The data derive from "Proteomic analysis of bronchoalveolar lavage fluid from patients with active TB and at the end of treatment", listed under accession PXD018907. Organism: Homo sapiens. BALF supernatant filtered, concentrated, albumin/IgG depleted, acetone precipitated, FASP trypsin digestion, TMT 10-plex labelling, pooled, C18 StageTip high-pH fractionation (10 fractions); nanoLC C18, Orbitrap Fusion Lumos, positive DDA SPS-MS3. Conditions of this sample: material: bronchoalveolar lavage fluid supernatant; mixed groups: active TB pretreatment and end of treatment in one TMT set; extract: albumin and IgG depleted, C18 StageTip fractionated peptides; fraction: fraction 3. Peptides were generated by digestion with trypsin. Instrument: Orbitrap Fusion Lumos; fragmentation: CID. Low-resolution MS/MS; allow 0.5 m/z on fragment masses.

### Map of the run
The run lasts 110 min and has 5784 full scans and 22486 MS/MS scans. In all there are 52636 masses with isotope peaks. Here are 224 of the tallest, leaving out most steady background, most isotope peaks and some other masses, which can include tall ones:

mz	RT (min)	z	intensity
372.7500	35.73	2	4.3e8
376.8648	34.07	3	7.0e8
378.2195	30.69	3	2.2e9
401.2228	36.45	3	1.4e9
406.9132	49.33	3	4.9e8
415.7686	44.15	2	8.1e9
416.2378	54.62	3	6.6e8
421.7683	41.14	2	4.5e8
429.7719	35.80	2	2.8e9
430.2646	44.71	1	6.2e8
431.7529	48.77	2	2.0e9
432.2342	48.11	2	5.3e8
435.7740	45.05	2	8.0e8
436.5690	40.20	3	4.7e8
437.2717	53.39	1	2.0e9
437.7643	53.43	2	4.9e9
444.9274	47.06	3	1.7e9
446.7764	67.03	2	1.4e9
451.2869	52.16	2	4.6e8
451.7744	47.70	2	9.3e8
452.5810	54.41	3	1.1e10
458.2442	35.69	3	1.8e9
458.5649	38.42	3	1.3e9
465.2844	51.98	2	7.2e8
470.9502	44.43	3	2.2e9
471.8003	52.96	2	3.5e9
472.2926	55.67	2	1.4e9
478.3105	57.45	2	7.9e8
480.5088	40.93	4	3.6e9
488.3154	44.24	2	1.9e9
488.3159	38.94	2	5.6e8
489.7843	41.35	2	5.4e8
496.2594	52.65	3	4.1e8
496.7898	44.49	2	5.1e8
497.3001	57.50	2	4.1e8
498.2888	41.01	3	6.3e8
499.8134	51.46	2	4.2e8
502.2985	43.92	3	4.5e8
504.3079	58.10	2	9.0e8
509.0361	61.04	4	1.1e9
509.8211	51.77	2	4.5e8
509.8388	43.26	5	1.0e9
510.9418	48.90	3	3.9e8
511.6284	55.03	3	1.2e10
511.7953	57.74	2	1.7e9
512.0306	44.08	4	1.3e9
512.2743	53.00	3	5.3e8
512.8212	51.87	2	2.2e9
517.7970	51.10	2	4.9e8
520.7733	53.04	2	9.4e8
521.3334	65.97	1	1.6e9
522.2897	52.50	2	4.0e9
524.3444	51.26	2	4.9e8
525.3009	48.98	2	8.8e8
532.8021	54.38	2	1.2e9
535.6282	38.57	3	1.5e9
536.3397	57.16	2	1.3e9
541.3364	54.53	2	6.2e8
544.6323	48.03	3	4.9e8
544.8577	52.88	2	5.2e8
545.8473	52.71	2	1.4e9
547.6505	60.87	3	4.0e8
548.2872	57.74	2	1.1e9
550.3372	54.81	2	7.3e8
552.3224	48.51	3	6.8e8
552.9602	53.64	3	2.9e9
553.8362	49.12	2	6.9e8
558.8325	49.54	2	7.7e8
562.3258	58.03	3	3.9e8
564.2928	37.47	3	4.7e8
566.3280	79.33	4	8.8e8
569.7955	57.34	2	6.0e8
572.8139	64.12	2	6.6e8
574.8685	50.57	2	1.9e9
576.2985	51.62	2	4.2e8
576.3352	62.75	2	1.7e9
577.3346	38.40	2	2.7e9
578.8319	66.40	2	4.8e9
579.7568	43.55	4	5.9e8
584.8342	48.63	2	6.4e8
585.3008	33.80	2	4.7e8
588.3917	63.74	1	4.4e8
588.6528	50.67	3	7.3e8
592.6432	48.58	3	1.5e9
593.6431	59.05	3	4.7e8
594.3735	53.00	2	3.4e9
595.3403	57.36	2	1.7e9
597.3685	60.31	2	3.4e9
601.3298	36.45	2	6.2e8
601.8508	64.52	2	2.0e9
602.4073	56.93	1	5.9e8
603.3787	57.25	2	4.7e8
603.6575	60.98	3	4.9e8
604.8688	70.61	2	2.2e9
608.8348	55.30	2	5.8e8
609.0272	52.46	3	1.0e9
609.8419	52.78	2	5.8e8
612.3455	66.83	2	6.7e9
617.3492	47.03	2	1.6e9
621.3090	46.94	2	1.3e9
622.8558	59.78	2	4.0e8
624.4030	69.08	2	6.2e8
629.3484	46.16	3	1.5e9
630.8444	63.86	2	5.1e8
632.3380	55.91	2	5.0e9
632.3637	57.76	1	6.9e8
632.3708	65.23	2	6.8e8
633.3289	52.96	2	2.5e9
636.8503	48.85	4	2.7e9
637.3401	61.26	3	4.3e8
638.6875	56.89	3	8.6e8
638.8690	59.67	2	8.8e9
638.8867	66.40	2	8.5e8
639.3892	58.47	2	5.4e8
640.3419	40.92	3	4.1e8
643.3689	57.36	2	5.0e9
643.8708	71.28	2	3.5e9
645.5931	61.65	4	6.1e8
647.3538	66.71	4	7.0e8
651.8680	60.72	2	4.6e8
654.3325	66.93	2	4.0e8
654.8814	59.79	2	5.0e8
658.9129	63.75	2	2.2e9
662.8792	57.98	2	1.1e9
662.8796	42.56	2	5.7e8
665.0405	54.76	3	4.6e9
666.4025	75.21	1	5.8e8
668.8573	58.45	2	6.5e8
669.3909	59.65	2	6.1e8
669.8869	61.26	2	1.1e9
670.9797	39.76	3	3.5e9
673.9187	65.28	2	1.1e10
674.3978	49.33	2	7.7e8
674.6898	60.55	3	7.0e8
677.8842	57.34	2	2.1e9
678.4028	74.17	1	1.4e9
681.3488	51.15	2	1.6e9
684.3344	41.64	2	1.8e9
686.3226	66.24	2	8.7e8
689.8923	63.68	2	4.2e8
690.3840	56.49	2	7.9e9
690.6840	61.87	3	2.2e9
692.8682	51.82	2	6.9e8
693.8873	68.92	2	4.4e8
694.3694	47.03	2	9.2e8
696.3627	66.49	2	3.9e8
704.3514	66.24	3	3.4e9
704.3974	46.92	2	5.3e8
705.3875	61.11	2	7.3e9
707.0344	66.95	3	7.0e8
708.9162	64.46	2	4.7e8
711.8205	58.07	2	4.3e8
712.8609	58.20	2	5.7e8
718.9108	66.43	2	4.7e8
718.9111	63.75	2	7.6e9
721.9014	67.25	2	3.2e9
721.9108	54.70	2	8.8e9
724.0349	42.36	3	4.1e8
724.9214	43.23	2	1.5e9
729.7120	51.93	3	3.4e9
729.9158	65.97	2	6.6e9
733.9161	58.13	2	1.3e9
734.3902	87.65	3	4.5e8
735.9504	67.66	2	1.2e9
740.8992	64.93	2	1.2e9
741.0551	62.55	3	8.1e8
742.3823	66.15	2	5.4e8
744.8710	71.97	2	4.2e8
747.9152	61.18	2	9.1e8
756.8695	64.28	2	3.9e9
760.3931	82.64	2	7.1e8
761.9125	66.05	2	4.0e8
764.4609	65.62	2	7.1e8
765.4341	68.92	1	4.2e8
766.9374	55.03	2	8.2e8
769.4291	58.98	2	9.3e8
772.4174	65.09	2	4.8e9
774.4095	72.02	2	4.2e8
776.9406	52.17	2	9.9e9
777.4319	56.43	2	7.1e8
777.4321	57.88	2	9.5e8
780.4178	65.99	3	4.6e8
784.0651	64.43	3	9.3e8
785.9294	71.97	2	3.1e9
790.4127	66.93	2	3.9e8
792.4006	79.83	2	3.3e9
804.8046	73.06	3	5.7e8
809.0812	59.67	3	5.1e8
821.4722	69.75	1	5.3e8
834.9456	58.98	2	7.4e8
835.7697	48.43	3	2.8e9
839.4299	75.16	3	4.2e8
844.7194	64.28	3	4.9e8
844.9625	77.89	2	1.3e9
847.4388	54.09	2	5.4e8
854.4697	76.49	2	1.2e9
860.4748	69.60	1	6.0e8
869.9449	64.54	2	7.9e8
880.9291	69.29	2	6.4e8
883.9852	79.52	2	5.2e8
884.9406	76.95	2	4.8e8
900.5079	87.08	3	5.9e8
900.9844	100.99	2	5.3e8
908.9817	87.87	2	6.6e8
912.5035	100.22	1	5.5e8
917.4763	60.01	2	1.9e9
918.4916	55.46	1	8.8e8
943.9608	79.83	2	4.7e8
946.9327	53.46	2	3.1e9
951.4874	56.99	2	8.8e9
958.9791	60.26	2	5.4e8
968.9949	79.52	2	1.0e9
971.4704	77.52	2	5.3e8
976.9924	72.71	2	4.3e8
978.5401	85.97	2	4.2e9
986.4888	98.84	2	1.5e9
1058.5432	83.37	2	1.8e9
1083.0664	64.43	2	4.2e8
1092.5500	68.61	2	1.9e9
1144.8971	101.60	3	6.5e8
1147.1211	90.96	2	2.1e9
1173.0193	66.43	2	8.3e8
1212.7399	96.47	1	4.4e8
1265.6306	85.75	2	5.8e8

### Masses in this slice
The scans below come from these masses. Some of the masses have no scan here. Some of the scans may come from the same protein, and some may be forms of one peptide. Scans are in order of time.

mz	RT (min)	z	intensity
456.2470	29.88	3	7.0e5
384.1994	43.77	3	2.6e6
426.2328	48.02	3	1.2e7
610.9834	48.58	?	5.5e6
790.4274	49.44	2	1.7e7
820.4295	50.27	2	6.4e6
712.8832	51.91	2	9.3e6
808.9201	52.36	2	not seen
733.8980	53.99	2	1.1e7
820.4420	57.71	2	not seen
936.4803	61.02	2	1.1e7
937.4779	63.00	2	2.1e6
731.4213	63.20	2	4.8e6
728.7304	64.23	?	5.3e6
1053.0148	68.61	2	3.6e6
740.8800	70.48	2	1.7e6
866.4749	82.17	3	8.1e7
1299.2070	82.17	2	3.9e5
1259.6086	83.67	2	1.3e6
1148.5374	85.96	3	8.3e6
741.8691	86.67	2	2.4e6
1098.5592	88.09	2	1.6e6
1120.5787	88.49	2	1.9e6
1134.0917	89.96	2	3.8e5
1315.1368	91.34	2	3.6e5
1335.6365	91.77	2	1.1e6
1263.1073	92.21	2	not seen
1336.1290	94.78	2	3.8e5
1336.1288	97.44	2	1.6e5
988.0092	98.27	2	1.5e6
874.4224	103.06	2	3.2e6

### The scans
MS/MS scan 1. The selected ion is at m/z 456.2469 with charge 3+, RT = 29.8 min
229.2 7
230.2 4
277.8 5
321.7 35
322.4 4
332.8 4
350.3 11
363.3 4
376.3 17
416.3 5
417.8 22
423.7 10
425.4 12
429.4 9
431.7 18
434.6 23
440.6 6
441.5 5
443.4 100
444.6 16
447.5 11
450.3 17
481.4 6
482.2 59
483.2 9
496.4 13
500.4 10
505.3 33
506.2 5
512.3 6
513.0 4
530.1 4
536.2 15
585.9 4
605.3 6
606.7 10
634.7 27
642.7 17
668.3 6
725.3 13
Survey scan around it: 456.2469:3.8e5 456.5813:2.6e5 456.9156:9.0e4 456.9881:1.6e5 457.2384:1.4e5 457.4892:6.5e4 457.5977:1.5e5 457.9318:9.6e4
Peak assignments: 376.3 y1 +K[TMT6plex], 505.3 y2 +E, 321.7 y3²⁺ +H, 350.3 y4²⁺ +G, 443.4 y5²⁺ +W, 482.2 b2 +[TMT6plex]-HD, 668.3 b3 +W, 725.3 b4 +G, 363.3 b4²⁺, 431.7 b5²⁺ +H, 496.4 b6²⁺ +E, 450.3 precursor-H2O³⁺, 483.2 b2 M+1, 506.2 y2 M+1
Proposed sequence: [TMT6plex]-HDWGHEK[TMT6plex]
Match probability: 0.99
From: Kininogen-1 (KNG1, P01042)

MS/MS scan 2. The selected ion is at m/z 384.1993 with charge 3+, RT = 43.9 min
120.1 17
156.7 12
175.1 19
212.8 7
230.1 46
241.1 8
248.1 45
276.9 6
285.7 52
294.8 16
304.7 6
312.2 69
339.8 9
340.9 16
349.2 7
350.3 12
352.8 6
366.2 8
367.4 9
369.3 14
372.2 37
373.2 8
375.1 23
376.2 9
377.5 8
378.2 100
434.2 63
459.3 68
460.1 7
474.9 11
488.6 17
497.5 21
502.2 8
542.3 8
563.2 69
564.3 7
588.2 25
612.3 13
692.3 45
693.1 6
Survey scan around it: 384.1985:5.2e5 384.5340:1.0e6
Peak assignments: 175.1 y1 +R, 312.2 y2 +H, 156.7 y2²⁺, 459.3 y3 +F, 230.1 y3²⁺, 588.2 y4 +E, 294.8 y4²⁺, 434.2 b2 +[TMT6plex]-GF, 563.2 b3 +E, 692.3 b4 +E, 488.6 b6²⁺ +FH, 350.3 y5-H2O²⁺, 378.2 precursor-H2O³⁺, 120.1 imm(F), 460.1 y3 M+1, 564.3 b3 M+1, 693.1 b4 M+1
Proposed sequence: [TMT6plex]-GFEEFHR
Match probability: 0.98
From: Thioredoxin domain-containing protein 17 (TXNDC17, Q9BRA2)

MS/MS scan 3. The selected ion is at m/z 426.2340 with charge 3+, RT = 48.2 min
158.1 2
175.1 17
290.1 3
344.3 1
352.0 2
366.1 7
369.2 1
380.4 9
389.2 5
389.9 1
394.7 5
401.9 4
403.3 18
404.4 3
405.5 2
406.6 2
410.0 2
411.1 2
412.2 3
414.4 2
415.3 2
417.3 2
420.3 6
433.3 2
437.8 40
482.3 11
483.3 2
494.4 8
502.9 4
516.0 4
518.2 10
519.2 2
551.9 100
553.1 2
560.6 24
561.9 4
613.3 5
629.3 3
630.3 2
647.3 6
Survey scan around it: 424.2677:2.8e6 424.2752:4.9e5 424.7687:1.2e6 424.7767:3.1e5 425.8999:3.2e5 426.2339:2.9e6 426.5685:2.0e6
Peak assignments: 175.1 y1 +R, 290.1 y2 +D, 403.3 y3 +L, 518.2 y4 +D, 647.3 y5 +E, 380.4 b4²⁺, 437.8 b5²⁺ +D, 494.4 b6²⁺ +L, 551.9 b7²⁺ +D, 158.1 y1-NH3, 629.3 y5-H2O, 482.3 b2-NH3, 613.3 b3-NH3, 404.4 y3 M+1, 483.3 b2-NH3 M+1, 519.2 y4 M+1
Proposed sequence: [TMT6plex]-RLMEDLDR
Match probability: 0.99
From: Protein S100-A6 (S100A6, P06703)

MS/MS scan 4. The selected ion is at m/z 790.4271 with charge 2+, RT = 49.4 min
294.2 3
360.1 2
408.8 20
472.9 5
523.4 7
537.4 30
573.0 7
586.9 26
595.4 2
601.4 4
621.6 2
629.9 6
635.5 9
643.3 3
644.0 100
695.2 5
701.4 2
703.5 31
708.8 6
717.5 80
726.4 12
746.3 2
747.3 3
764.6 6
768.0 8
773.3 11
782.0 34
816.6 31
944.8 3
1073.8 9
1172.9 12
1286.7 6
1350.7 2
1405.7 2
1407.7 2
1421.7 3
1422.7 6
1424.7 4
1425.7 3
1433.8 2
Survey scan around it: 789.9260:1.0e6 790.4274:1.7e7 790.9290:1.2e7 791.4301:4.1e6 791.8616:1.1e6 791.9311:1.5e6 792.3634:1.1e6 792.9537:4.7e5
Peak assignments: 294.2 y2 +FQ, 764.6 y6, 701.4 b2 +[TMT6plex]-NK[TMT6plex], 816.6 b3 +D, 944.8 b4 +Q, 472.9 b4²⁺, 1073.8 b5 +E, 537.4 b5²⁺, 1172.9 b6 +V, 586.9 b6²⁺, 1286.7 b7 +N, 644.0 b7²⁺, 1433.8 b8 +F, 717.5 b8²⁺
Proposed sequence: [TMT6plex]-NK[TMT6plex]DQEVNFQ
Match probability: 0.99
From: Protein S100-A6 (S100A6, P06703)

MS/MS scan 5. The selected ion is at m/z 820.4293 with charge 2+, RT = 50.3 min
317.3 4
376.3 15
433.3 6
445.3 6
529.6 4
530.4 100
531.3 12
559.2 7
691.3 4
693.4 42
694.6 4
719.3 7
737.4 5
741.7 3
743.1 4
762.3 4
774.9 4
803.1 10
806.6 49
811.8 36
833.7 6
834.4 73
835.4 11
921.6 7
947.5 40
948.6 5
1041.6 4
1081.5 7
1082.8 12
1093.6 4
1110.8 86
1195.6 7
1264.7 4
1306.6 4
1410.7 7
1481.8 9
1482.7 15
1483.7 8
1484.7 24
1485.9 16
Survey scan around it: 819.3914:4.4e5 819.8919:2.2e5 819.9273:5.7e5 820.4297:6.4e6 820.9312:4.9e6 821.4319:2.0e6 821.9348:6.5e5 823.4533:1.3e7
Peak assignments: 376.3 y1 +K[TMT6plex], 433.3 y2 +G, 530.4 y3 +P, 693.4 y4 +Y, 806.6 y5 +I, 921.6 y6 +D, 1081.5 y7 +C[Carbamidomethyl], 1195.6 y8 +N, 317.3 b1 +[TMT6plex]-S, 445.3 b2 +Q, 559.2 b3 +N, 719.3 b4 +C[Carbamidomethyl], 834.4 b5 +D, 947.5 b6 +I, 1264.7 b9 +YPG, 1306.6 y9-NH3, 1093.6 b7-NH3, 691.3 a4, 811.8 precursor-H2O²⁺, 694.6 y4 M+1, 835.4 b5 M+1, 948.6 b6 M+1
Proposed sequence: [TMT6plex]-SQNC[Carbamidomethyl]DIYPGK[TMT6plex]
Match probability: 0.99
From: Kininogen-1 (KNG1, P01042)

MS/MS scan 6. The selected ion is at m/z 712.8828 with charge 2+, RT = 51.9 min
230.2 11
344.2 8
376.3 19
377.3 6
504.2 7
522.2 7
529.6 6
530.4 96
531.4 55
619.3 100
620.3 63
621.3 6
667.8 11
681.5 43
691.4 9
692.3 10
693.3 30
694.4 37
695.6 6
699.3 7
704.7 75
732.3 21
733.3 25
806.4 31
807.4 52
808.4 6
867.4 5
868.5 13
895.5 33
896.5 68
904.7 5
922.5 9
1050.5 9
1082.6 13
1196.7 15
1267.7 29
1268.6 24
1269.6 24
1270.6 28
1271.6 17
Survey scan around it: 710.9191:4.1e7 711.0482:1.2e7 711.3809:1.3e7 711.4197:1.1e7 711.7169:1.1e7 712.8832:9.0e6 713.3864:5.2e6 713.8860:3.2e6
Compared with scan 5, the neutral mass is about 215.09 Da lighter. Shared peaks include that scan's y1, y3, y4 and y5. Moved by the same mass: that scan's b3 to 344.2 (b1 here), b4 to 504.2 (b2 here), b5 to 619.3 (b3 here), b6 to 732.3 (b4 here).
Peak assignments: 376.3 y1 +K[TMT6plex], 530.4 y3 +PG, 693.3 y4 +Y, 806.4 y5 +I, 344.2 b1 +[TMT6plex]-N, 504.2 b2 +C[Carbamidomethyl], 619.3 b3 +D, 732.3 b4 +I, 895.5 b5 +Y, 867.4 a5, 704.7 precursor-NH3²⁺, 377.3 y1 M+1
Proposed sequence: [TMT6plex]-NC[Carbamidomethyl]DIYPGK[TMT6plex]
Match probability: 0.99
From: Kininogen-1 (KNG1, P01042)

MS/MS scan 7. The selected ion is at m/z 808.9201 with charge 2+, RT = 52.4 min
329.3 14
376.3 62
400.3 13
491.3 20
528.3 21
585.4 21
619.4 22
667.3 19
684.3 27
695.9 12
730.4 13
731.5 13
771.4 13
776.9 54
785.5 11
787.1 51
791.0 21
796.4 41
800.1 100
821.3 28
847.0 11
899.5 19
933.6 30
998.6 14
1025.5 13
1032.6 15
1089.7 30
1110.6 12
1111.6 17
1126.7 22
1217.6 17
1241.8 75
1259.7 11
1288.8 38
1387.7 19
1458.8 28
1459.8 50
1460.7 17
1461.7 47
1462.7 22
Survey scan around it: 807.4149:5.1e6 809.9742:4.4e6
Peak assignments: 376.3 y1 +K[TMT6plex], 667.3 y3 +YQ, 796.4 y4 +E, 1025.5 y7 +GGD, 1126.7 y8 +T, 491.3 b3 +[TMT6plex]-GGF, 821.3 b7, 1241.8 b10 +EYQ, 800.1 precursor-H2O²⁺
Proposed sequence: [TMT6plex]-GGFTGGDEYQK[TMT6plex]
Match probability: 0.99
From: Indolethylamine N-methyltransferase (INMT, O95050)

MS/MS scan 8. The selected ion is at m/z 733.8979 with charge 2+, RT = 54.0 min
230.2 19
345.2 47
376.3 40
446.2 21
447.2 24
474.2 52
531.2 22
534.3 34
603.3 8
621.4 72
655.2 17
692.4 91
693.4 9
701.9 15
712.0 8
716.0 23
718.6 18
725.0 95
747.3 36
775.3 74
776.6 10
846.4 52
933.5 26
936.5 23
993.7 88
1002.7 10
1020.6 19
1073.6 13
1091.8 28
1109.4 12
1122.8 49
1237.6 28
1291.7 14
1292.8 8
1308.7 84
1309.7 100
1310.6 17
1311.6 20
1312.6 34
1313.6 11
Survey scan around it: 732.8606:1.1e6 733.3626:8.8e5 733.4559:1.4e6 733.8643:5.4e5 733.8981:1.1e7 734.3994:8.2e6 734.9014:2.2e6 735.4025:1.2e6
Peak assignments: no assignments
Proposed sequence: not identified

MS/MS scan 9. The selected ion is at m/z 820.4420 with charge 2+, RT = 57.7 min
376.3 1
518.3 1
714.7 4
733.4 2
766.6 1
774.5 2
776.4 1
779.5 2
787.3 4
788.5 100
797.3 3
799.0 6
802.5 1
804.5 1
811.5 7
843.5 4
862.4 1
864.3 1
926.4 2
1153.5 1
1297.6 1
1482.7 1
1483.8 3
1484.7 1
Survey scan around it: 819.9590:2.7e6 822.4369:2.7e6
Peak assignments: 376.3 y1 +K[TMT6plex], 714.7 y5, 843.5 y6 +E, 797.3 b5, 926.4 b6 +E, 779.5 b5-H2O, 811.5 precursor-H2O²⁺
Proposed sequence: [TMT6plex]-AFSM[Oxidation]DEPVAAK[TMT6plex]
Match probability: 0.90
From: G-protein coupled receptor family C group 5 member C (GPRC5C, Q9NQ84)

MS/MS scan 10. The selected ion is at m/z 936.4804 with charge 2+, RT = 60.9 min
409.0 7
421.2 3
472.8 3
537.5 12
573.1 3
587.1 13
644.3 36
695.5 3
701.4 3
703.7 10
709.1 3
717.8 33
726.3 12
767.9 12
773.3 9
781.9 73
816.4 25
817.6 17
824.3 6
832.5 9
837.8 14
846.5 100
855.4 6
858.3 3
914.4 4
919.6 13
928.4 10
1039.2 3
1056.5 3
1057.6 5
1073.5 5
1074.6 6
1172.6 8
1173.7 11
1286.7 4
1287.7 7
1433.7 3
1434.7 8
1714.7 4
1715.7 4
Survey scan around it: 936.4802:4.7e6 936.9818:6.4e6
Compared with scan 4, this peptide measures about 292.11 Da heavier. Recurring here: that scan's b5, b5²⁺, b6, b6²⁺, b7, b7²⁺, b8 and b8²⁺.
Peak assignments: 928.4 y7, 701.4 b2 +[TMT6plex]-NK[TMT6plex], 816.4 b3 +D, 1073.5 b5 +QE, 537.5 b5²⁺, 1172.6 b6 +V, 587.1 b6²⁺, 1286.7 b7 +N, 644.3 b7²⁺, 1433.7 b8 +F, 717.8 b8²⁺, 781.9 b9²⁺ +Q, 421.2 y3-H2O, 817.6 b3 M+1
Proposed sequence: [TMT6plex]-NK[TMT6plex]DQEVNFQEY
Match probability: 0.99
From: Protein S100-A6 (S100A6, P06703)

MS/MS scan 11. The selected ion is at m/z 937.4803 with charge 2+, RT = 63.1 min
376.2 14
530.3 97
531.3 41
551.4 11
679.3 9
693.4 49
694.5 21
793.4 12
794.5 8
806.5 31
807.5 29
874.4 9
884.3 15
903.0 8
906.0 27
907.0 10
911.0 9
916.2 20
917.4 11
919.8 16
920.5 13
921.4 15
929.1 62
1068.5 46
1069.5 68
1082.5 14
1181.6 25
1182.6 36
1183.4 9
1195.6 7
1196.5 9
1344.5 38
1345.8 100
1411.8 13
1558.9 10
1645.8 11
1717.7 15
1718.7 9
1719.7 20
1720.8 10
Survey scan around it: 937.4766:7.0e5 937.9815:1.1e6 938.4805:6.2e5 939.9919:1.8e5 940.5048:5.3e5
Relative to scan 5, the neutral mass is about 234.10 Da heavier. Shared peaks include that scan's y1, y3, y4, y5, y6 and y8. Shifted by that mass: that scan's b1 to 551.4 (b3 here), b2 to 679.3 (b4 here), b3 to 793.4 (b5 here), b5 to 1068.5 (b7 here), b6 to 1181.6 (b8 here).
Peak assignments: 376.2 y1 +K[TMT6plex], 530.3 y3 +PG, 693.4 y4 +Y, 806.5 y5 +I, 921.4 y6 +D, 1195.6 y8 +NC[Carbamidomethyl], 551.4 b3 +[TMT6plex]-SFS, 679.3 b4 +Q, 793.4 b5 +N, 1068.5 b7 +C[Carbamidomethyl]D, 1181.6 b8 +I, 1344.5 b9 +Y, 531.3 y3 M+1, 694.5 y4 M+1, 794.5 b5 M+1
Proposed sequence: [TMT6plex]-SFSQNC[Carbamidomethyl]DIYPGK[TMT6plex]
Match probability: 0.99
From: Kininogen-1 (KNG1, P01042)

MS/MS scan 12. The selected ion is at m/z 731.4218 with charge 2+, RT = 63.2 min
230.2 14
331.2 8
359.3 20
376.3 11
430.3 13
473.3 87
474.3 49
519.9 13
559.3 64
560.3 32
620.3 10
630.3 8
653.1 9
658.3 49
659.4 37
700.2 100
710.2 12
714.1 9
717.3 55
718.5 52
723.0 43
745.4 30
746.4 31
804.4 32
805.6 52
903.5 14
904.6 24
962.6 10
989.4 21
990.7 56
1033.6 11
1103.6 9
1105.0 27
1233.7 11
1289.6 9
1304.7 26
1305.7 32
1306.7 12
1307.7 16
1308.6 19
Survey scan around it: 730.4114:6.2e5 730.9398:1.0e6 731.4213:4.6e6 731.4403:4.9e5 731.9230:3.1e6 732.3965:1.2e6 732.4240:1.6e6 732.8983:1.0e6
Peak assignments: 376.3 y1 +K[TMT6plex], 473.3 y2 +P, 620.3 y3 +F, 717.3 y4 +P, 804.4 y5 +S, 903.5 y6 +V, 1103.6 y8 +AE, 430.3 b2 +[TMT6plex]-EA, 559.3 b3 +E, 658.3 b4 +V, 745.4 b5 +S, 989.4 b7 +PF, 331.2 a1, 630.3 a4, 560.3 b3 M+1
Proposed sequence: [TMT6plex]-EAEVSPFPK[TMT6plex]
Match probability: 0.99
From: Apolipoprotein B receptor (APOBR, Q0VD83)

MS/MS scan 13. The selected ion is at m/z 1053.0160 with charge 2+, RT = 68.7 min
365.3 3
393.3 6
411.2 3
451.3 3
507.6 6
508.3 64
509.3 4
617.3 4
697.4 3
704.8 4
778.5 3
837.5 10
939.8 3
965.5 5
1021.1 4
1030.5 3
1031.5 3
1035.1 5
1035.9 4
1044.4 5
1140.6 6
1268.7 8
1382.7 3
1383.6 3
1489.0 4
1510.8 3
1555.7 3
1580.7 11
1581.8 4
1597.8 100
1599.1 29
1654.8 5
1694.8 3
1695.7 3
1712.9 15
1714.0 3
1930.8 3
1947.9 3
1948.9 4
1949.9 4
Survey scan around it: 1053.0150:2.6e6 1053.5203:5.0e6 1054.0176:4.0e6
Peak assignments: 451.3 y3 +LYR, 697.4 y5 +FV, 1140.6 y9, 1268.7 y10 +Q, 1382.7 y11 +N, 1510.8 y12 +Q, 1597.8 y13 +S, 1712.9 y14 +N[Deamidated], 393.3 b1 +[TMT6plex]-Y, 508.3 b2 +N[Deamidated], 837.5 b5 +SQN, 965.5 b6 +Q, 1555.7 b11, 1654.8 b12 +V, 1930.8 b14 +LY, 1580.7 y13-NH3, 1694.8 y14-H2O, 365.3 a1, 509.3 b2 M+1, 1383.6 y11 M+1, 1581.8 y13-NH3 M+1, 1714.0 y14 M+1
Proposed sequence: [TMT6plex]-YN[Deamidated]SQNQSNNQFVLYR
Match probability: 0.85
Alternative assignments: [TMT6plex]-YNSQN[Deamidated]QSNNQFVLYR, probability 0.10
Localization is not certain.
From: Kininogen-1 (KNG1, P01042)

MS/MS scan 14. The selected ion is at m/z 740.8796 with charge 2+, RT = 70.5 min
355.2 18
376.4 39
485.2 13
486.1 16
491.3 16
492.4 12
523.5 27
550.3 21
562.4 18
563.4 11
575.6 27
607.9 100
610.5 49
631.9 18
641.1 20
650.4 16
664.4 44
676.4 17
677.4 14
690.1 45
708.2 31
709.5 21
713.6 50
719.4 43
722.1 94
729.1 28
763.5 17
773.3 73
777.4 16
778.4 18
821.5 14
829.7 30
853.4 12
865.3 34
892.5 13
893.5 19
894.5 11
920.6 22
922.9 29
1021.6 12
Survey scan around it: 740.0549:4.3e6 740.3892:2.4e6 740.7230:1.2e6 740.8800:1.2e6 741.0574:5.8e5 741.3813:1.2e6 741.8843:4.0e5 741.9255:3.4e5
Peak assignments: 376.4 y1 +K[TMT6plex], 523.5 y2 +F, 610.5 y3 +S, 773.3 y4 +Y, 920.6 y5 +F, 1021.6 y6 +T, 641.1 y9²⁺ +GSD, 708.2 b7, 853.4 b8-H2O
Proposed sequence: TVGSDTFYSFK[TMT6plex]
Match probability: 0.99
From: Kininogen-1 (KNG1, P01042)

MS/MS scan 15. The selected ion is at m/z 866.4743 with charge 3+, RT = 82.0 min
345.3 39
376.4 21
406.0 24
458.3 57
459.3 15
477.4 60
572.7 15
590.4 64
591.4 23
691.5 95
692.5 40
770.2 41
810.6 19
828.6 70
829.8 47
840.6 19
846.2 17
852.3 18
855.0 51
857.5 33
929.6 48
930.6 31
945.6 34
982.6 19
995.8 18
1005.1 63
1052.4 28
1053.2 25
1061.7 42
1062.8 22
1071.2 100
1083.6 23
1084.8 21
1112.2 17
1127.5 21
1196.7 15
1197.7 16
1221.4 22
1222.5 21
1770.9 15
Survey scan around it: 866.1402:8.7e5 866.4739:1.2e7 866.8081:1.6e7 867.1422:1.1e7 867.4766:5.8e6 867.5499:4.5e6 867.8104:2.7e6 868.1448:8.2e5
Peak assignments: 376.4 y1 +K[TMT6plex], 477.4 y2 +T, 590.4 y3 +I, 691.5 y4 +T, 828.6 y5 +H, 929.6 y6 +T, 572.7 y8²⁺ +TL, 1127.5 y18²⁺, 345.3 b1 +[TMT6plex]-D, 458.3 b2 +I, 857.5 b6, 1083.6 b8 +PE, 1196.7 b9 +L, 810.6 y5-H2O, 995.8 b16-H2O²⁺, 1052.4 b17-H2O²⁺, 459.3 b2 M+1, 591.4 y3 M+1, 692.5 y4 M+1, 930.6 y6 M+1
Proposed sequence: [TMT6plex]-DIPTNSPELEETLTHTITK[TMT6plex]
Match probability: 0.99
From: Kininogen-1 (KNG1, P01042)

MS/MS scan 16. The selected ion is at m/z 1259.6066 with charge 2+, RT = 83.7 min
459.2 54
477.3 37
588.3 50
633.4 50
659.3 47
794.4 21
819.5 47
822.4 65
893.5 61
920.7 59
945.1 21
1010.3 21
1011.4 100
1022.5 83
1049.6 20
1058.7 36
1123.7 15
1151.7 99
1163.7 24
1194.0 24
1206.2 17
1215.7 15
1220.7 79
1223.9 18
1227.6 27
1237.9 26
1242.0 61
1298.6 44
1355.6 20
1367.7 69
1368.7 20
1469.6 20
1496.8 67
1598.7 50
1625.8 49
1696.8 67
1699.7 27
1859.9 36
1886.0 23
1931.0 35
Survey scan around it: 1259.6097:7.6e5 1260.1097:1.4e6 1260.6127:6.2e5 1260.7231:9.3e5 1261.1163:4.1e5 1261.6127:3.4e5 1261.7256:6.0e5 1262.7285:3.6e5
Peak assignments: 477.3 y2 +TK[TMT6plex], 633.4 y4 +GV, 819.5 y5 +W, 920.7 y6 +T, 1049.6 y7 +E, 1163.7 y8 +N, 1220.7 y9 +G, 1367.7 y10 +F, 1496.8 y11 +E, 1625.8 y12 +E, 1696.8 y13 +A, 1859.9 y14 +Y, 1931.0 y15 +A, 459.2 b2 +[TMT6plex]-ND, 588.3 b3 +E, 659.3 b4 +A, 822.4 b5 +Y, 893.5 b6 +A, 1022.5 b7 +E, 1298.6 b9 +EF, 1355.6 b10 +G, 1469.6 b11 +N, 1598.7 b12 +E, 1699.7 b13 +T, 1886.0 b14 +W, 794.4 a5, 1368.7 y10 M+1
Proposed sequence: [TMT6plex]-NDEAYAEEFGNETWGVTK[TMT6plex]
Match probability: 0.99
From: Calreticulin (CALR, P27797)

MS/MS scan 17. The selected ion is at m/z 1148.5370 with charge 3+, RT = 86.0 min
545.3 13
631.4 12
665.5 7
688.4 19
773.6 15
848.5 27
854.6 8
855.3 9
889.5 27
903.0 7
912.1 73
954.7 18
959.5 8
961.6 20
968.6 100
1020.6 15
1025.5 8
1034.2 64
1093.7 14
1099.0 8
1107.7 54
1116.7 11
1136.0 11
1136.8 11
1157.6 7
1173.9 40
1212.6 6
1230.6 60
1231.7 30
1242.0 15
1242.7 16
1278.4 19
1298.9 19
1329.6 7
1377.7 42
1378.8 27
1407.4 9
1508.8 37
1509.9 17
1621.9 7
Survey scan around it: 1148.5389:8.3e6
Peak assignments: 631.4 y4, 688.4 y5 +G, 848.5 y6 +C[Carbamidomethyl], 961.6 y7 +I, 1173.9 y9 +PD, 1230.6 y10 +G, 1377.7 y11 +F, 1508.8 y12 +M, 1621.9 y13 +I, 1278.4 y21²⁺, 545.3 b3 +[TMT6plex]-SLD, 889.5 b6 +QTD, 1020.6 b7 +M, 1157.6 b8 +H, 1329.6 b10 +GD, 665.5 b10²⁺, 773.6 b12²⁺ +SE, 855.3 b13²⁺ +Y, 912.1 b14²⁺ +N, 968.6 b15²⁺ +I, 1034.2 b16²⁺ +M, 1107.7 b17²⁺ +F, 1136.0 b18²⁺ +G, 1242.0 b20²⁺ +PD, 1298.9 b21²⁺ +I, 1407.4 b23²⁺ +C[Carbamidomethyl]G, 903.0 b14-H2O²⁺, 959.5 b15-H2O²⁺, 1231.7 y10 M+1, 1509.9 y12 M+1
Proposed sequence: [TMT6plex]-SLDQTDMHGDSEYNIMFGPDIC[Carbamidomethyl]GPGTK[TMT6plex]
Match probability: 0.99
From: Calreticulin (CALR, P27797)

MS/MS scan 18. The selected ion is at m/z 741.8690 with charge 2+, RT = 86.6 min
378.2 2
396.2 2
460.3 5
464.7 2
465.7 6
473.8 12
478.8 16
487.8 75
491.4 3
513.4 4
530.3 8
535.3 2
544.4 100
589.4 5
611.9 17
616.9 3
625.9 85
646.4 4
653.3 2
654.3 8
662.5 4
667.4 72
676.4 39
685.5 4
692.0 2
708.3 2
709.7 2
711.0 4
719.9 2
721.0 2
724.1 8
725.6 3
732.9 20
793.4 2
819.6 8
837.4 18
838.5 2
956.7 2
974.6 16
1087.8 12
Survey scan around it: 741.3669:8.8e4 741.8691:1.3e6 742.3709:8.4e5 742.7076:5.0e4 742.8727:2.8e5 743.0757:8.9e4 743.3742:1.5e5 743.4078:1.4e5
Peak assignments: 396.2 y3 +YTL, 646.4 y5 +HL, 460.3 b2 +[TMT6plex]-DD, 589.4 b3 +E, 837.4 b5 +FT, 974.6 b6 +H, 487.8 b6²⁺, 1087.8 b7 +L, 544.4 b7²⁺, 625.9 b8²⁺ +Y, 676.4 b9²⁺ +T, 378.2 y3-H2O, 491.4 y4-H2O, 819.6 b5-H2O, 956.7 b6-H2O, 478.8 b6-H2O²⁺, 732.9 precursor-H2O²⁺, 838.5 b5 M+1
Proposed sequence: [TMT6plex]-DDEFTHLYTL
Match probability: 0.99
From: Calreticulin (CALR, P27797)

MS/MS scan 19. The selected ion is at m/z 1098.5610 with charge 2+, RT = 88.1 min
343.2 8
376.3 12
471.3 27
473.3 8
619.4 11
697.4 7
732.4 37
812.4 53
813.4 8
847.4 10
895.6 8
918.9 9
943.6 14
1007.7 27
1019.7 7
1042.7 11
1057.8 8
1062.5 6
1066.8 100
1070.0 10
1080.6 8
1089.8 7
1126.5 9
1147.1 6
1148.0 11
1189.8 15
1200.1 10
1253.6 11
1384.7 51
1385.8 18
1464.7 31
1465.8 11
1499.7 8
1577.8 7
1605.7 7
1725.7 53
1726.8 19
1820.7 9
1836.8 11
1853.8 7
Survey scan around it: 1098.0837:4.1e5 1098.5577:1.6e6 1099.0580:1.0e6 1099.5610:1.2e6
Peak assignments: 376.3 y1 +K[TMT6plex], 619.4 y3 +NE, 732.4 y4 +I, 847.4 y5 +D, 1253.6 y8 +FVC[Carbamidomethyl], 1384.7 y9 +M, 1499.7 y10 +D, 1725.7 y12 +PE, 1853.8 y13 +Q, 343.2 b1 +[TMT6plex]-I, 471.3 b2 +Q, 697.4 b4 +PE, 812.4 b5 +D, 943.6 b6 +M, 1464.7 b10, 1577.8 b11 +I, 1820.7 b13 +NE, 1836.8 y13-NH3, 1062.5 a7, 813.4 b5 M+1, 1385.8 y9 M+1, 1465.8 b10 M+1, 1726.8 y12 M+1
Proposed sequence: [TMT6plex]-IQPEDMFVC[Carbamidomethyl]DINEK[TMT6plex]
Match probability: 0.99
From: Methylthioribulose-1-phosphate dehydratase (APIP, Q96GX9)

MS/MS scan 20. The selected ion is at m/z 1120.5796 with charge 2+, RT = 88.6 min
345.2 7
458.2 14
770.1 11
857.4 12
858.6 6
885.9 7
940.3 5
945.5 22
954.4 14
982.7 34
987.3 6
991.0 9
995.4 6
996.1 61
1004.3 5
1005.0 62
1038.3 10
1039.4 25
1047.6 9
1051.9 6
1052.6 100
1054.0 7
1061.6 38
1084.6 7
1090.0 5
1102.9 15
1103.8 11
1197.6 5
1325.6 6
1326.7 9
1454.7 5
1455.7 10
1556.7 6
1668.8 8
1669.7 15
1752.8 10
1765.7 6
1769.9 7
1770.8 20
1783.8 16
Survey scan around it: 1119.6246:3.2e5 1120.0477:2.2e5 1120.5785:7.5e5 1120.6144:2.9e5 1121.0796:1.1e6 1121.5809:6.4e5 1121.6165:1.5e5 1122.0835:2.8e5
Relative to scan 15, this peptide measures about 357.26 Da lighter. Shared peaks include that scan's b1, b2 and b6.
Peak assignments: 345.2 b1 +[TMT6plex]-D, 458.2 b2 +I, 857.4 b6, 954.4 b7 +P, 1325.6 b10 +ELE, 1454.7 b11 +E, 1769.9 b14 +TLT, 1765.7 y16-NH3, 1752.8 b14-NH3, 858.6 b6 M+1
Proposed sequence: [TMT6plex]-DIPTNSPELEETLTHTIT
Match probability: 0.99
From: Kininogen-1 (KNG1, P01042)

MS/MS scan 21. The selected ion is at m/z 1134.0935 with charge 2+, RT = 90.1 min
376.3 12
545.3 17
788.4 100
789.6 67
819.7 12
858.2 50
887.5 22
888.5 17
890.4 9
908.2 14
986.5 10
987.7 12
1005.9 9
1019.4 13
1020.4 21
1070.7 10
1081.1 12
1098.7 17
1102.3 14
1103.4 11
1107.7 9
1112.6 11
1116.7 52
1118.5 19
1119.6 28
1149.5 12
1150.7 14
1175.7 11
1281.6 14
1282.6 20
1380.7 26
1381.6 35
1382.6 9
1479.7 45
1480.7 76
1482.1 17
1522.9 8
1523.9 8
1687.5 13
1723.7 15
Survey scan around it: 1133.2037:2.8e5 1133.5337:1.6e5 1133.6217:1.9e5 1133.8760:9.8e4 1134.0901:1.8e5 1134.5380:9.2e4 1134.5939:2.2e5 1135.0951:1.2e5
Peak assignments: 376.3 y1 +K[TMT6plex], 788.4 y4 +PWE, 887.5 y5 +V, 986.5 y6 +V, 1149.5 y7 +Y, 545.3 b3 +[TMT6plex]-SLD, 890.4 b6 +C[Carbamidomethyl]NA, 1019.4 b7 +E, 1118.5 b8 +V, 1281.6 b9 +Y, 1380.7 b10 +V, 1479.7 b11 +V
Proposed sequence: [TMT6plex]-SLDC[Carbamidomethyl]NAEVYVVPWEK[TMT6plex]
Match probability: 0.99
From: Kininogen-1 (KNG1, P01042)

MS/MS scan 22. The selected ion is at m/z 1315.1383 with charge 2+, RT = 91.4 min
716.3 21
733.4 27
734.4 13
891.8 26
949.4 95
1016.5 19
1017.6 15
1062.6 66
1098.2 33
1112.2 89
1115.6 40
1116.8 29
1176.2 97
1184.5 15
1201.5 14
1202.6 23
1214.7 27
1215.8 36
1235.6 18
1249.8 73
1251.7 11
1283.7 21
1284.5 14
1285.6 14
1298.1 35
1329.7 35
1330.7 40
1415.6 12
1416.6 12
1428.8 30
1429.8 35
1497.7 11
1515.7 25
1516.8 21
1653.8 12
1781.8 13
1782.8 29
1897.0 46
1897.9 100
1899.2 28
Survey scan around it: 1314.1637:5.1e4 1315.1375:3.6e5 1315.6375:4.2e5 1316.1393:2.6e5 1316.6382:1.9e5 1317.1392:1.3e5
Peak assignments: 733.4 y6, 1201.5 y10, 1415.6 y12 +DV, 1016.5 b7, 1115.6 b8 +V, 1214.7 b9 +V, 1329.7 b10 +D, 1428.8 b11 +V, 1515.7 b12 +S, 1781.8 b14 +HE, 1897.0 b15 +D, 716.3 y6-NH3, 1184.5 y10-NH3, 1283.7 y11-NH3, 1497.7 b12-H2O or y13-NH3, 734.4 y6 M+1, 1017.6 b7 M+1, 1284.5 y11-NH3 M+1, 1416.6 y12 M+1, 1516.8 b12 M+1
Proposed sequence: [TMT6plex]-TPEVTC[Carbamidomethyl]VVVDVSHEDPEVQFN
Match probability: 0.90
From: Immunoglobulin heavy constant gamma 2 (IGHG2, P01859)

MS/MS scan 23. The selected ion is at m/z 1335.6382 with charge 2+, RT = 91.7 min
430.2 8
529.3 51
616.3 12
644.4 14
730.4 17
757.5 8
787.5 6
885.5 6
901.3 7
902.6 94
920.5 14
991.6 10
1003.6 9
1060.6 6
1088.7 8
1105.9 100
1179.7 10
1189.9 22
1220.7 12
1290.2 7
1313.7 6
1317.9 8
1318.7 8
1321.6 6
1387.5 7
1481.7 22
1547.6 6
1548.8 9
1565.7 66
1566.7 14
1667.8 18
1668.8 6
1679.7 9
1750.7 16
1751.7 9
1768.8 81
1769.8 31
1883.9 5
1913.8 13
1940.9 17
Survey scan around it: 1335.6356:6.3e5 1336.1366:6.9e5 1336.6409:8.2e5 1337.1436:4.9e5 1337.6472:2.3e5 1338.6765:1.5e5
Peak assignments: 529.3 y4, 644.4 y5 +D, 757.5 y6 +I, 920.5 y7 +Y, 991.6 y8 +A, 1105.9 y9 +N, 1220.7 y10 +D, 1481.7 y12 +C[Carbamidomethyl]T, 1667.8 y14 +GE, 1768.8 y15 +T, 1883.9 y16 +D, 1940.9 y17 +G, 430.2 b2 +[TMT6plex]-SL, 616.3 b3 +W, 730.4 b4 +N, 787.5 b5 +G, 902.6 b6 +D, 1003.6 b7 +T, 1060.6 b8 +G, 1565.7 b12, 1679.7 b13 +N, 1750.7 b14 +A, 1913.8 b15 +Y, 1088.7 y9-NH3, 885.5 b6-NH3, 1547.6 b12-H2O, 1548.8 b12-NH3, 1566.7 b12 M+1, 1668.8 y14 M+1, 1751.7 b14 M+1, 1769.8 y15 M+1
Proposed sequence: [TMT6plex]-SLWNGDTGEC[Carbamidomethyl]TDNAYIDIQLR
Match probability: 0.99
From: Kininogen-1 (KNG1, P01042)

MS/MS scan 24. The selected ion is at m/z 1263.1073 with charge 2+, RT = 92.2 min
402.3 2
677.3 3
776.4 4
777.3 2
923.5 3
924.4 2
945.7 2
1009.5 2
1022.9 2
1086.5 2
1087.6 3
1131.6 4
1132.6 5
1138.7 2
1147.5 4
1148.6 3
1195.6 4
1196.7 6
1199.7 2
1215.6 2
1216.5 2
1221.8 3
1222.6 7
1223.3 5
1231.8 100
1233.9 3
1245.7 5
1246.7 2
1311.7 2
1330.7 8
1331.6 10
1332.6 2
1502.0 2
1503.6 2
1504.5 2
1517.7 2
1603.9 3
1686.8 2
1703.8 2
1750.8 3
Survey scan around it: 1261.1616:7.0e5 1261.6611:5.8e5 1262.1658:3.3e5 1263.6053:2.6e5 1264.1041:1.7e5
Peak assignments: 1009.5 y7, 1195.6 y8 +W, 402.3 b2 +[TMT6plex]-GD, 677.3 b4 +QF, 776.4 b5 +V, 923.5 b6 +F, 1086.5 b7 +Y, 1215.6 b8 +E, 1330.7 b9 +D, 777.3 b5 M+1, 924.4 b6 M+1
Proposed sequence: [TMT6plex]-GDQFVFYEDWGENM[Oxidation]VSK[TMT6plex]
Match probability: 0.90
From: Acylamino-acid-releasing enzyme (APEH, P13798)

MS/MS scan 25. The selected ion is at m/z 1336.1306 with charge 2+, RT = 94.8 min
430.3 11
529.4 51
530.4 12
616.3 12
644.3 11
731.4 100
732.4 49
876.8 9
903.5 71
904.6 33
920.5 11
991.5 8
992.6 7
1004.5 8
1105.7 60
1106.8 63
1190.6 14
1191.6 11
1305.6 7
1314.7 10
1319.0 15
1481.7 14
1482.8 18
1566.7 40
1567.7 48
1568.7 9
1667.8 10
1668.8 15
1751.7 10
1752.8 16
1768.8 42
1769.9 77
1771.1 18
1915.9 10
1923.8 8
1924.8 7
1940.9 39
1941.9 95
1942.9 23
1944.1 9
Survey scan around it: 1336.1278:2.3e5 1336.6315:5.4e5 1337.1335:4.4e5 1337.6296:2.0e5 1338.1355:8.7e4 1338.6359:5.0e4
Relative to scan 23, the neutral mass is about 0.98 Da heavier. The peaks in common include scan 23's y5, y7, y8, y9, y12, y14, y15 and y17.
Peak assignments: 529.4 y4, 644.3 y5 +D, 920.5 y7 +YI, 991.5 y8 +A, 1105.7 y9 +N, 1481.7 y12 +C[Carbamidomethyl]TD, 1667.8 y14 +GE, 1768.8 y15 +T, 1940.9 y17 +GD, 430.3 b2 +[TMT6plex]-SL, 616.3 b3 +W, 731.4 b4 +N[Deamidated], 903.5 b6 +GD, 1004.5 b7 +T, 1190.6 b9 +GE, 1566.7 b12 +C[Carbamidomethyl]TD, 1751.7 b14 +NA, 1923.8 y17-NH3, 530.4 y4 M+1, 732.4 b4 M+1, 904.6 b6 M+1, 992.6 y8 M+1, 1191.6 b9 M+1, 1567.7 b12 M+1, 1924.8 y17-NH3 M+1
Proposed sequence: [TMT6plex]-SLWN[Deamidated]GDTGEC[Carbamidomethyl]TDNAYIDIQLR
Match probability: 0.99
From: Kininogen-1 (KNG1, P01042)

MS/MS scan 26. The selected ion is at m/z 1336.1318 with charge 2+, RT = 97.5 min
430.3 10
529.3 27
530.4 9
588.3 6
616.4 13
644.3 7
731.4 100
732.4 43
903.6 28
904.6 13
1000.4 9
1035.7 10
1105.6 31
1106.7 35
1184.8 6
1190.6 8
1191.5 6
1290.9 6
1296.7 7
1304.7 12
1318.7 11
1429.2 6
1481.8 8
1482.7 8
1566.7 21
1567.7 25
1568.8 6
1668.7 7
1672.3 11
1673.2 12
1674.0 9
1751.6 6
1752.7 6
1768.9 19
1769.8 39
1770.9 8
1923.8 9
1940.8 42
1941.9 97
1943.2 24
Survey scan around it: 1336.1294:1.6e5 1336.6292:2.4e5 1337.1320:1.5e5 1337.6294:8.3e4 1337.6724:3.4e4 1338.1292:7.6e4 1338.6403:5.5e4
Same precursor as scan 25, but 3 min later. Recurring here: that scan's b12, b14, y4, y5, y9, y12, y15 and y17.
Peak assignments: 529.3 y4, 644.3 y5 +D, 1105.6 y9, 1481.8 y12 +C[Carbamidomethyl]TD, 1768.9 y15 +TGE, 1940.8 y17 +GD, 430.3 b2 +[TMT6plex]-SL, 616.4 b3 +W, 731.4 b4 +N[Deamidated], 1190.6 b9, 1566.7 b12 +C[Carbamidomethyl]TD, 1751.6 b14 +NA, 1304.7 y11-NH3, 1923.8 y17-NH3, 588.3 a3, 903.6 b6 or y7-NH3, 530.4 y4 M+1, 732.4 b4 M+1, 1191.5 b9 M+1, 1482.7 y12 M+1, 1567.7 b12 M+1, 1752.7 b14 M+1
Proposed sequence: [TMT6plex]-SLWN[Deamidated]GDTGEC[Carbamidomethyl]TDNAYIDIQLR
Match probability: 0.90
From: Kininogen-1 (KNG1, P01042)

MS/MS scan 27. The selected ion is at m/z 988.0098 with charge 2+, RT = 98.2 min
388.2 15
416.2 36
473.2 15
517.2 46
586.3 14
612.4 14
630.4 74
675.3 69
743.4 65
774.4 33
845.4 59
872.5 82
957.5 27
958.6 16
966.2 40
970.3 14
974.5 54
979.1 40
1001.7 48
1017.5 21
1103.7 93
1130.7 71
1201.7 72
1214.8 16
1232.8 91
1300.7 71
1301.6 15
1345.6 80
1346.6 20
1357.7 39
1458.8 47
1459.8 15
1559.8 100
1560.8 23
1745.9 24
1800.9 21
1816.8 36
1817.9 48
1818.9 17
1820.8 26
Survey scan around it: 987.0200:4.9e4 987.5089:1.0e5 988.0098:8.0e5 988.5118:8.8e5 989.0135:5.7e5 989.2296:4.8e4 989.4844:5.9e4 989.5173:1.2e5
Peak assignments: 675.3 y5, 774.4 y6 +V, 845.4 y7 +A, 974.5 y8 +E, 1103.7 y9 +E, 1232.8 y10 +E, 1345.6 y11 +L, 1458.8 y12 +L, 1559.8 y13 +T, 416.2 b1 +[TMT6plex]-W, 517.2 b2 +T, 630.4 b3 +L, 743.4 b4 +L, 872.5 b5 +E, 1001.7 b6 +E, 1130.7 b7 +E, 1201.7 b8 +A, 1300.7 b9 +V, 1357.7 b10 +G, 1800.9 b13 +WQE, 957.5 y8-NH3, 612.4 b3-H2O, 388.2 a1, 979.1 precursor-H2O²⁺, 958.6 y8-NH3 M+1, 1301.6 b9 M+1, 1346.6 y11 M+1, 1459.8 y12 M+1, 1560.8 y13 M+1
Proposed sequence: [TMT6plex]-WTLLEEEAVGWQER
Match probability: 0.99
From: Apolipoprotein B receptor (APOBR, Q0VD83)

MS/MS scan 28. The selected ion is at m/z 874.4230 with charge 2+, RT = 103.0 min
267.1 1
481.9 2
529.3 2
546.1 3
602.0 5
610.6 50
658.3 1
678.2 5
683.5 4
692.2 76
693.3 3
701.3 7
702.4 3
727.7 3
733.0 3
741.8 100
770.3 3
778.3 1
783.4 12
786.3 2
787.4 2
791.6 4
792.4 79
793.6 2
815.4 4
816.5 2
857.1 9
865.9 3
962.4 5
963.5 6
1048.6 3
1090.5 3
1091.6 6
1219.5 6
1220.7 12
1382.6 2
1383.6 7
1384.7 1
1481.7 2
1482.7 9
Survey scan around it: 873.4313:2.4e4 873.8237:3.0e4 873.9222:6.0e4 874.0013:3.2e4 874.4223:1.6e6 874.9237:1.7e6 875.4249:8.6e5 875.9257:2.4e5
Peak assignments: 267.1 y2 +TF, 529.3 y4 +YV, 658.3 y5 +E, 701.3 b4, 815.4 b5 +N, 962.4 b6 +F, 1090.5 b7 +Q, 1219.5 b8 +E, 1382.6 b9 +Y, 1481.7 b10 +V, 702.4 b4 M+1, 816.5 b5 M+1
Proposed sequence: [TMT6plex]-DQEVNFQEYVTF
Match probability: 0.90
From: Protein S100-A6 (S100A6, P06703)

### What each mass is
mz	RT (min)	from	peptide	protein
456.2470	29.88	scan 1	[TMT6plex]-HDWGHEK[TMT6plex]	KNG1
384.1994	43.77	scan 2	[TMT6plex]-GFEEFHR	TXNDC17
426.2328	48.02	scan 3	[TMT6plex]-RLMEDLDR	S100A6
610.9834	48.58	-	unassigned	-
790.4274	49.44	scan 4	[TMT6plex]-NK[TMT6plex]DQEVNFQ	S100A6
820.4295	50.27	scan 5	[TMT6plex]-SQNC[Carbamidomethyl]DIYPGK[TMT6plex]	KNG1
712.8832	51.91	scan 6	[TMT6plex]-NC[Carbamidomethyl]DIYPGK[TMT6plex]	KNG1
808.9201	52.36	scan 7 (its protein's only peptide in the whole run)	[TMT6plex]-GGFTGGDEYQK[TMT6plex]	INMT (rests on one peptide)
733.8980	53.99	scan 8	unassigned	-
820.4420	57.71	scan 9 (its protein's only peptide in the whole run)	[TMT6plex]-AFSM[Oxidation]DEPVAAK[TMT6plex]	GPRC5C (rests on one peptide)
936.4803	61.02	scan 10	[TMT6plex]-NK[TMT6plex]DQEVNFQEY	S100A6
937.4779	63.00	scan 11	[TMT6plex]-SFSQNC[Carbamidomethyl]DIYPGK[TMT6plex]	KNG1
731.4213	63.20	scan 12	[TMT6plex]-EAEVSPFPK[TMT6plex]	APOBR
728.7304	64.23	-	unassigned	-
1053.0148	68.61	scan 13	[TMT6plex]-YN[Deamidated]SQNQSNNQFVLYR (site uncertain)	KNG1
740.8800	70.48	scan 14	TVGSDTFYSFK[TMT6plex]	KNG1
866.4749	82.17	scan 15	[TMT6plex]-DIPTNSPELEETLTHTITK[TMT6plex]	KNG1
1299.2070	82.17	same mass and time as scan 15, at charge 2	[TMT6plex]-DIPTNSPELEETLTHTITK[TMT6plex]	KNG1
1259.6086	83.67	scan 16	[TMT6plex]-NDEAYAEEFGNETWGVTK[TMT6plex]	CALR
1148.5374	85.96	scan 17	[TMT6plex]-SLDQTDMHGDSEYNIMFGPDIC[Carbamidomethyl]GPGTK[TMT6plex]	CALR
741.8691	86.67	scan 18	[TMT6plex]-DDEFTHLYTL	CALR
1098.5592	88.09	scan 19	[TMT6plex]-IQPEDMFVC[Carbamidomethyl]DINEK[TMT6plex]	APIP
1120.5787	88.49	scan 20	[TMT6plex]-DIPTNSPELEETLTHTIT	KNG1
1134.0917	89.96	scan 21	[TMT6plex]-SLDC[Carbamidomethyl]NAEVYVVPWEK[TMT6plex]	KNG1
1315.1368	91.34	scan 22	[TMT6plex]-TPEVTC[Carbamidomethyl]VVVDVSHEDPEVQFN	IGHG2
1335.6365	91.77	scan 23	[TMT6plex]-SLWNGDTGEC[Carbamidomethyl]TDNAYIDIQLR	KNG1
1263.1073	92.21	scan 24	[TMT6plex]-GDQFVFYEDWGENM[Oxidation]VSK[TMT6plex]	APEH
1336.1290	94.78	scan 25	[TMT6plex]-SLWN[Deamidated]GDTGEC[Carbamidomethyl]TDNAYIDIQLR	KNG1
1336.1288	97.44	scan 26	[TMT6plex]-SLWN[Deamidated]GDTGEC[Carbamidomethyl]TDNAYIDIQLR	KNG1
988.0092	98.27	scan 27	[TMT6plex]-WTLLEEEAVGWQER	APOBR
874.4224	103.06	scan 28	[TMT6plex]-DQEVNFQEYVTF	S100A6

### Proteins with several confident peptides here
- Scans 1, 5, 6, 11, 13, 14, 15, 20, 21, 23, 25 and 26: 10 peptides of Kininogen-1 (KNG1, P01042). These scans cover residues 44-58, 65-75, 220-240, 243-254, 270-288, 348-362 and 429-435 of its 644 residues.
- Scans 3, 4, 10 and 28: 4 peptides of Protein S100-A6 (S100A6, P06703). These scans cover residues 55-76 of its 90 residues.
- Scans 12 and 27: 2 peptides of Apolipoprotein B receptor (APOBR, Q0VD83). These scans cover residues 418-426 and 881-894 of its 1097 residues.
- Scans 16, 17 and 18: 3 peptides of Calreticulin (CALR, P27797). These scans cover residues 116-142, 165-174 and 334-351 of its 417 residues.